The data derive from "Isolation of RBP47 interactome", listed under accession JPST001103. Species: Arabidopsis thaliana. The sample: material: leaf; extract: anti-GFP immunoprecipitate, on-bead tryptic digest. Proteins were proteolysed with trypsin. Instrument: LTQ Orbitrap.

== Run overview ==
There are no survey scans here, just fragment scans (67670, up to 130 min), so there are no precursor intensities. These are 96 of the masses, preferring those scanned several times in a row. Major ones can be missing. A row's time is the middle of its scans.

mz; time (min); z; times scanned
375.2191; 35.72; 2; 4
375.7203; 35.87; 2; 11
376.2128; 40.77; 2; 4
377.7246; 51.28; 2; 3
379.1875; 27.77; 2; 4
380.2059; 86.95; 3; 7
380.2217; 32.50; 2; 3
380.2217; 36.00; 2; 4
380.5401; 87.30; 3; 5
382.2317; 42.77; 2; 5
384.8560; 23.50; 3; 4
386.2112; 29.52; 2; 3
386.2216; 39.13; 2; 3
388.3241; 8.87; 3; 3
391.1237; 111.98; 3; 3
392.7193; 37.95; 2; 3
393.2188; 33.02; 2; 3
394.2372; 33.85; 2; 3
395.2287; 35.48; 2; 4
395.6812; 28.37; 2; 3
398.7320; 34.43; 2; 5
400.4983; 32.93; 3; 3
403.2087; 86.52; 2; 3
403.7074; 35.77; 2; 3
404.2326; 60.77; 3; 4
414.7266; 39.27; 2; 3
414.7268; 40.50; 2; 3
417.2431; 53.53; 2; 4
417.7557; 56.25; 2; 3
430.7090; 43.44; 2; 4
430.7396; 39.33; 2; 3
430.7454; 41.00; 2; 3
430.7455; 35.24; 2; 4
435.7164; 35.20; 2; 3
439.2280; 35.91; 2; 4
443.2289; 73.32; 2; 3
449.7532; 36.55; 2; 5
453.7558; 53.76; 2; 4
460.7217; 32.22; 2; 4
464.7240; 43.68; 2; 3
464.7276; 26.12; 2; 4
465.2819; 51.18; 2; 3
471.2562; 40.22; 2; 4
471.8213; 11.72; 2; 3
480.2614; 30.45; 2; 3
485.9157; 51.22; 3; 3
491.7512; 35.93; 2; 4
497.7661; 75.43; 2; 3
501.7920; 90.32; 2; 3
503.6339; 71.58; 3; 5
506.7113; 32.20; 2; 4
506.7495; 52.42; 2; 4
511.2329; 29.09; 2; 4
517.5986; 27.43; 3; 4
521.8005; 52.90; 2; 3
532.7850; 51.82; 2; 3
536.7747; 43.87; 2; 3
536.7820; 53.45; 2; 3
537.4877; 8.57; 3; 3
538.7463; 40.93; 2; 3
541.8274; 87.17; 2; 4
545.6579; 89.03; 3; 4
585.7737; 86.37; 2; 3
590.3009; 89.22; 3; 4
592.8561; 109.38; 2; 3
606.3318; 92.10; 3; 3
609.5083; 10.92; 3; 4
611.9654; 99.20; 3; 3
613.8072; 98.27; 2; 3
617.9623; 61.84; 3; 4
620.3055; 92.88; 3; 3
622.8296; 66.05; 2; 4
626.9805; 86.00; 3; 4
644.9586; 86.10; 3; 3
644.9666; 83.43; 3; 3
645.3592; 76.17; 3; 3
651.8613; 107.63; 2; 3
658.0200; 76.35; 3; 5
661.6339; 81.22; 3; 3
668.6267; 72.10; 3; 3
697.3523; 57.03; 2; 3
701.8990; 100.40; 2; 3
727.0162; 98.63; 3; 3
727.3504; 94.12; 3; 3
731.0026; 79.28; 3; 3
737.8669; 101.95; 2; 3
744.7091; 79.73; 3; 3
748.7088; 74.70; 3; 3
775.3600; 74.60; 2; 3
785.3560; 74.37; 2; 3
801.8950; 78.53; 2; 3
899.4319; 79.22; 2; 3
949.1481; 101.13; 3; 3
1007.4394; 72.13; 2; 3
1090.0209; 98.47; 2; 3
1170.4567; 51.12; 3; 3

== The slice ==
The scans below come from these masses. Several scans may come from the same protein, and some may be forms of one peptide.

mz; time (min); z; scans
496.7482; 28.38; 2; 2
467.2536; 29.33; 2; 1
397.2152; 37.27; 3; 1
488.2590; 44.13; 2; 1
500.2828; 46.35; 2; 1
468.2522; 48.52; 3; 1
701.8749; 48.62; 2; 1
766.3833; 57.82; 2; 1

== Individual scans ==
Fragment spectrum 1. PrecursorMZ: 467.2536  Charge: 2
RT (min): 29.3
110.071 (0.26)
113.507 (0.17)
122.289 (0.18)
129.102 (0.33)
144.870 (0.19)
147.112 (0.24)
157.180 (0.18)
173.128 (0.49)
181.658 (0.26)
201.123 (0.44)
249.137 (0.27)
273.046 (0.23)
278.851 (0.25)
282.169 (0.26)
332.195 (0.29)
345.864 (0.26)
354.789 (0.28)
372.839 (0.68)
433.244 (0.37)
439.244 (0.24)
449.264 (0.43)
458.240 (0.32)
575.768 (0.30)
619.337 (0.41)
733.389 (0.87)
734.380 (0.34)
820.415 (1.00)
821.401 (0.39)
Peaks accounted for: y1 (147.112), y3 (332.195), y4 (433.244), y6 (619.337), y7 (733.389), y8 (820.415), b2 (201.123), y1-H2O (129.102), a2 (173.128), p-H2O++ (458.240)
Candidates: {"ISNSVTANK": 0.99}
Protein: COP1-interacting protein 4.1 (CIP41, F4JHQ0)

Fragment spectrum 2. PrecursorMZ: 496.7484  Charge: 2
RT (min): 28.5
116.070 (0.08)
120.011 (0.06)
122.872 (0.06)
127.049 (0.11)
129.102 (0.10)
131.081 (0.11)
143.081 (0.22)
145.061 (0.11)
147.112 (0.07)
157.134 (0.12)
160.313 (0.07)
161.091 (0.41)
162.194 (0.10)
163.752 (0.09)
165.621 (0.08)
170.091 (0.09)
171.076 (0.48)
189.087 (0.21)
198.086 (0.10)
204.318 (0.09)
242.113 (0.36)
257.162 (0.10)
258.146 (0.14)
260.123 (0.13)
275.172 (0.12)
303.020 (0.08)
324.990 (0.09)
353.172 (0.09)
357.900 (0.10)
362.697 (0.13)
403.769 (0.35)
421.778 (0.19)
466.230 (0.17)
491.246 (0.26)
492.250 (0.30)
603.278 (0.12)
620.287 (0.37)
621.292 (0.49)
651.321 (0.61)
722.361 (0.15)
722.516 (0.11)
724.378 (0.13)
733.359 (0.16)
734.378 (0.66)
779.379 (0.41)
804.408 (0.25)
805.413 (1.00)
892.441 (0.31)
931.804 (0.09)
Peaks accounted for: y1 (147.112), y2 (275.172), y4 (491.246), y5 (620.287), y7 (804.408), b2 (189.087), b3 (260.123), y1-H2O (129.102), y2-H2O (257.162), y2-NH3 (258.146), b2-H2O (171.076), b3-H2O (242.113), a2 (161.091)
Candidates: {"TSALESEQK": 0.99}
Protein: Srp40 C-terminal domain-containing protein (At5g57120, A0A178UMD7)

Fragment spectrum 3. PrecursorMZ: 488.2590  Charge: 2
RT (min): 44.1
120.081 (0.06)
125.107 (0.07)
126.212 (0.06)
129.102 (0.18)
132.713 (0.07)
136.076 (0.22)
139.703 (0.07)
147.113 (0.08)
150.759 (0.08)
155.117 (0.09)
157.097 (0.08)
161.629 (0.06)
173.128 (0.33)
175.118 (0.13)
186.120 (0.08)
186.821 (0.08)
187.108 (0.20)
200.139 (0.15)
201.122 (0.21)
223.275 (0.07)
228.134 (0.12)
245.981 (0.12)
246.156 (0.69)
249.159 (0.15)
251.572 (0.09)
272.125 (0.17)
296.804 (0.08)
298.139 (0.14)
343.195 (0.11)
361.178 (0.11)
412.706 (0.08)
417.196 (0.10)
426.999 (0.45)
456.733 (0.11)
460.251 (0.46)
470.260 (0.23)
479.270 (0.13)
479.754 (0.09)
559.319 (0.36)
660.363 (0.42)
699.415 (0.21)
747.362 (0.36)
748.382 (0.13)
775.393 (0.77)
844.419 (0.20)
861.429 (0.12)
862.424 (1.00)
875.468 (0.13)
Peaks accounted for: y1 (175.118), y2 (246.156), y3 (361.178), y4 (460.251), y5 (559.319), y6 (660.363), y7 (775.393), y8 (862.424), b2 (201.122), b4 (417.196), y8-H2O (844.419), b3-H2O (298.139), a2 (173.128)
Candidates: {"LSDTVVDAR": 0.99}
Protein: COP1-interacting protein 4.1 (CIP41, F4JHQ0)

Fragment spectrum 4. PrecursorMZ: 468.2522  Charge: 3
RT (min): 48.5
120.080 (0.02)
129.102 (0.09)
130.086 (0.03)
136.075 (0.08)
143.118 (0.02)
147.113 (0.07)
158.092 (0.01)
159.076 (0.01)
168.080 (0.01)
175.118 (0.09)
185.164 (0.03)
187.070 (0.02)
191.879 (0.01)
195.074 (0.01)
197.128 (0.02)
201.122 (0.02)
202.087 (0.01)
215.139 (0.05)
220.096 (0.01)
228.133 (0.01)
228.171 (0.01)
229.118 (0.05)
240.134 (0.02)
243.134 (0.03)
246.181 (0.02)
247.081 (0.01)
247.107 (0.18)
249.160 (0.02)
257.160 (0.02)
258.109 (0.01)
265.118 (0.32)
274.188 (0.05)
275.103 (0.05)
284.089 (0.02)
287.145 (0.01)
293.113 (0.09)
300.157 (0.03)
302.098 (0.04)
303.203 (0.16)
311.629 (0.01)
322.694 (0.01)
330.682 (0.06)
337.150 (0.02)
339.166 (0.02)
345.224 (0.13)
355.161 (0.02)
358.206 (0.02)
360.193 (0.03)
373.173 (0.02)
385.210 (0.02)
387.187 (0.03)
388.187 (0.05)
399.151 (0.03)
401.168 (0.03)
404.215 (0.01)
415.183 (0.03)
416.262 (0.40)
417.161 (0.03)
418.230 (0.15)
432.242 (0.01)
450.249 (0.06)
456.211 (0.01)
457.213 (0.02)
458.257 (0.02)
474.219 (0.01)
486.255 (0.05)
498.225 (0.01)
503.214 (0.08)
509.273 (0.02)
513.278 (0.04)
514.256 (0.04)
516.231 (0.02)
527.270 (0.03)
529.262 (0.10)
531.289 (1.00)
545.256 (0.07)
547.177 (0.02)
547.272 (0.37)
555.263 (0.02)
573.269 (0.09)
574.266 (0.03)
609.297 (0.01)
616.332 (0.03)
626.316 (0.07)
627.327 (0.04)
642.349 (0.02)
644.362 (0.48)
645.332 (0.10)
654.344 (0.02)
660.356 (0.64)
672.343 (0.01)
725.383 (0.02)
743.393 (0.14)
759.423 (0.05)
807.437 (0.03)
Peaks accounted for: y1 (147.113), y2 (246.181), y3 (303.203), y4 (418.230), y5 (547.272), y6 (660.356), y6++ (330.682), y7 (759.423), b2 (228.171), b4 (458.257), b5++ (287.145), b7 (743.393), y1-H2O (129.102), y1-NH3 (130.086), y5-H2O (529.262), y6-H2O (642.349), b6-H2O (626.316), b7-H2O (725.383), internal EDG-H2O (284.089), internal EDG (302.098), internal TDAV (387.187), internal EDGV (401.168), internal IEDG (415.183), internal ETDA (417.161), internal KETD (474.219)
Candidates: {"VKETDAVIEDGVK": 0.99}
Protein: Srp40 C-terminal domain-containing protein (At5g57120, A0A178UMD7)
Probable second peptide in the scan: EYIDAAVR (2+, m/z 468.74): y1 (175.118), y2 (274.188), b2 (293.113), y3 (345.224), y4 (416.262), y5 (531.289), y7 (807.437)

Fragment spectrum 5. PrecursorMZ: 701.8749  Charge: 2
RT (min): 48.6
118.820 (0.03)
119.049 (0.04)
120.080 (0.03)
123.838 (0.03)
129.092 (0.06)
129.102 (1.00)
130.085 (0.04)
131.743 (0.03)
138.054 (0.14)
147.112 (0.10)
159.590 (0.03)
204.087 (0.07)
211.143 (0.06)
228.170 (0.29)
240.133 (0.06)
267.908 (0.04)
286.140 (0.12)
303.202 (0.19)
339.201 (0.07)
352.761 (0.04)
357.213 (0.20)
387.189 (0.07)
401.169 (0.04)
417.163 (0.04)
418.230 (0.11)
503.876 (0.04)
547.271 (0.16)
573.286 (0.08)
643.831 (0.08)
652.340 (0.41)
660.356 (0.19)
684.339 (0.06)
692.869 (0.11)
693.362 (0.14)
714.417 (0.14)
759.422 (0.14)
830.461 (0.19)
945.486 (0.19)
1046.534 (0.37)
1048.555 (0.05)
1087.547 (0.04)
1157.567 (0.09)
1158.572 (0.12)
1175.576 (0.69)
Same neutral mass as scan 4, at another charge and at about the same time. The peaks in common include scan 4's b2, y1, y3, y4, y5, y6 and y7.
Peaks accounted for: y1 (147.112), y3 (303.202), y4 (418.230), y5 (547.271), y6 (660.356), y7 (759.422), y8 (830.461), y9 (945.486), y10 (1046.534), y11 (1175.576), y12++ (652.340), b2 (228.170), b3 (357.213), b5 (573.286), b11 (1157.567), y1-H2O (129.102), y1-NH3 (130.085), y12-NH3++ (643.831), b2-NH3 (211.143), b3-H2O (339.201), p-H2O++ (692.869), p-NH3++ (693.362), internal DAV (286.140), internal TDAV (387.189), internal EDGV (401.169), internal ETDA (417.163), b11 13C (1158.572)
Candidates: {"VKETDAVIEDGVK": 0.99}
Protein: Srp40 C-terminal domain-containing protein (At5g57120, A0A178UMD7)

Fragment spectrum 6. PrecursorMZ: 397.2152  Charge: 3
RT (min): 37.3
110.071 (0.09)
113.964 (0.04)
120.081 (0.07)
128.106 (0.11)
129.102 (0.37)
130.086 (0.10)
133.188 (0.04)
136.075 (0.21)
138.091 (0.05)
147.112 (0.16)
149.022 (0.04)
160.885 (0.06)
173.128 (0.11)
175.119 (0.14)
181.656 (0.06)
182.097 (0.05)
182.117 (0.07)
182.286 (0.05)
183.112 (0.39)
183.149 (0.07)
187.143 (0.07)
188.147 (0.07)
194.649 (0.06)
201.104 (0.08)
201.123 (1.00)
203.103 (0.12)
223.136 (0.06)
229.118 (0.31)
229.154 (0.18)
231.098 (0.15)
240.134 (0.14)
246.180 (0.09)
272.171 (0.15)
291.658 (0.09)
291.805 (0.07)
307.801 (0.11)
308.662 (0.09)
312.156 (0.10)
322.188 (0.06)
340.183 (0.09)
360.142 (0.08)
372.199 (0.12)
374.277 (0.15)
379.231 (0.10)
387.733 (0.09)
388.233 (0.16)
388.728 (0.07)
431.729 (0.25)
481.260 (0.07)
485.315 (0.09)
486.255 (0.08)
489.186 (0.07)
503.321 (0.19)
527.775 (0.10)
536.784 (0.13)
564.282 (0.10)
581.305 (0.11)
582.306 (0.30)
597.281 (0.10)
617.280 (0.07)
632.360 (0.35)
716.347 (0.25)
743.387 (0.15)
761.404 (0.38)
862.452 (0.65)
Peaks accounted for: y1 (147.112), y2 (246.180), y3 (374.277), y4 (503.321), y5 (632.360), y6 (761.404), y7 (862.452), y7++ (431.729), y8++ (481.260), b2 (229.118), y1-H2O (129.102), y1-NH3 (130.086), y2-NH3 (229.154), y6-H2O (743.387), y6-H2O++ (372.199), y9-H2O++ (536.784), a2 (201.123), internal TE-CO (203.103), internal TE (231.098), internal TEE (360.142), internal EEKV (486.255)
Candidates: {"VEVTEEEKVK": 0.99}
Protein: Srp40 C-terminal domain-containing protein (At5g57120, A0A178UMD7)

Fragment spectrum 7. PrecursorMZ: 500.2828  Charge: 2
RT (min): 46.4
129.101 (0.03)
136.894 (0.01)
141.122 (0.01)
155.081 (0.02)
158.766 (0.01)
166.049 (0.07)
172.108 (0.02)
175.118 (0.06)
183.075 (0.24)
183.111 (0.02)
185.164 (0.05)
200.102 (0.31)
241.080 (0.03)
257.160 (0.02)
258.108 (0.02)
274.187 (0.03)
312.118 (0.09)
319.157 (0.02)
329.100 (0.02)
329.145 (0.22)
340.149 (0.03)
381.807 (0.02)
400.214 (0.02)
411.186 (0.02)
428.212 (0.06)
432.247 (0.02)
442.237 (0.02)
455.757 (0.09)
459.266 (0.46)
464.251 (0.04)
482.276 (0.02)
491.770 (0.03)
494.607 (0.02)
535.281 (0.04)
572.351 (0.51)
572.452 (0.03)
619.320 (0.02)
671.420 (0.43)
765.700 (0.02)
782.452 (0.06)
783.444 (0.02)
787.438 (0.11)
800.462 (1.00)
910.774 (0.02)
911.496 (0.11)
Peaks accounted for: y1 (175.118), y2 (274.187), y4 (459.266), y5 (572.351), y6 (671.420), y7 (800.462), b2 (200.102), b3 (329.145), b4 (428.212), y2-NH3 (257.160), y4-NH3 (442.237), y7-H2O (782.452), y7-NH3 (783.444), y8-NH3 (911.496), y8-H2O++ (455.757), b2-NH3 (183.075), b3-NH3 (312.118), b4-NH3 (411.186), a2 (172.108), p-NH3++ (491.770), internal QE (258.108)
Candidates: {"AQEVLGQVR": 0.99}
Protein: Srp40 C-terminal domain-containing protein (At5g57120, A0A178UMD7)

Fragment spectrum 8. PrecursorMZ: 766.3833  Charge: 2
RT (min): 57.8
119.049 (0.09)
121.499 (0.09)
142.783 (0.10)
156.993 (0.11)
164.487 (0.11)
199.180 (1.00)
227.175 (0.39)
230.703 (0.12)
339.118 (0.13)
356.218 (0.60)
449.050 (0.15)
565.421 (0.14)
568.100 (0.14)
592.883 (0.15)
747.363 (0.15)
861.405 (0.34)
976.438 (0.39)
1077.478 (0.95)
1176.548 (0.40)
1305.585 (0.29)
Peaks accounted for: y6 (747.363), y7 (861.405), y8 (976.438), y9 (1077.478), y10 (1176.548), y11 (1305.585), b2 (227.175), b3 (356.218), a2 (199.180)
Candidates: {"IIEVTDNTEDINR": 0.99}
Protein: COP1-interacting protein 4.1 (CIP41, F4JHQ0)

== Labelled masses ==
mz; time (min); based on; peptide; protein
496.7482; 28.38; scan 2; TSALESEQK; Srp40 C-terminal domain-containing protein (A0A178UMD7)
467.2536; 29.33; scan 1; ISNSVTANK; CIP41
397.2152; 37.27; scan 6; VEVTEEEKVK; Srp40 C-terminal domain-containing protein (A0A178UMD7)
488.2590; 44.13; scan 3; LSDTVVDAR; CIP41
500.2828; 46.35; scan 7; AQEVLGQVR; Srp40 C-terminal domain-containing protein (A0A178UMD7)
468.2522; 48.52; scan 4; VKETDAVIEDGVK; Srp40 C-terminal domain-containing protein (A0A178UMD7)
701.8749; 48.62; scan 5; VKETDAVIEDGVK; Srp40 C-terminal domain-containing protein (A0A178UMD7)
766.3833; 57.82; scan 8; IIEVTDNTEDINR; CIP41

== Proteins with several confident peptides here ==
- Scans 1, 3 and 8: 3 peptides of COP1-interacting protein 4.1 (CIP41, F4JHQ0). These scans cover residues 623-631, 878-890 and 1024-1032 of its 1133 residues.
- Scans 2, 4, 5, 6 and 7: 4 peptides of Srp40 C-terminal domain-containing protein (At5g57120, A0A178UMD7). These scans cover residues 7-15, 102-122 and 285-293 of its 330 residues.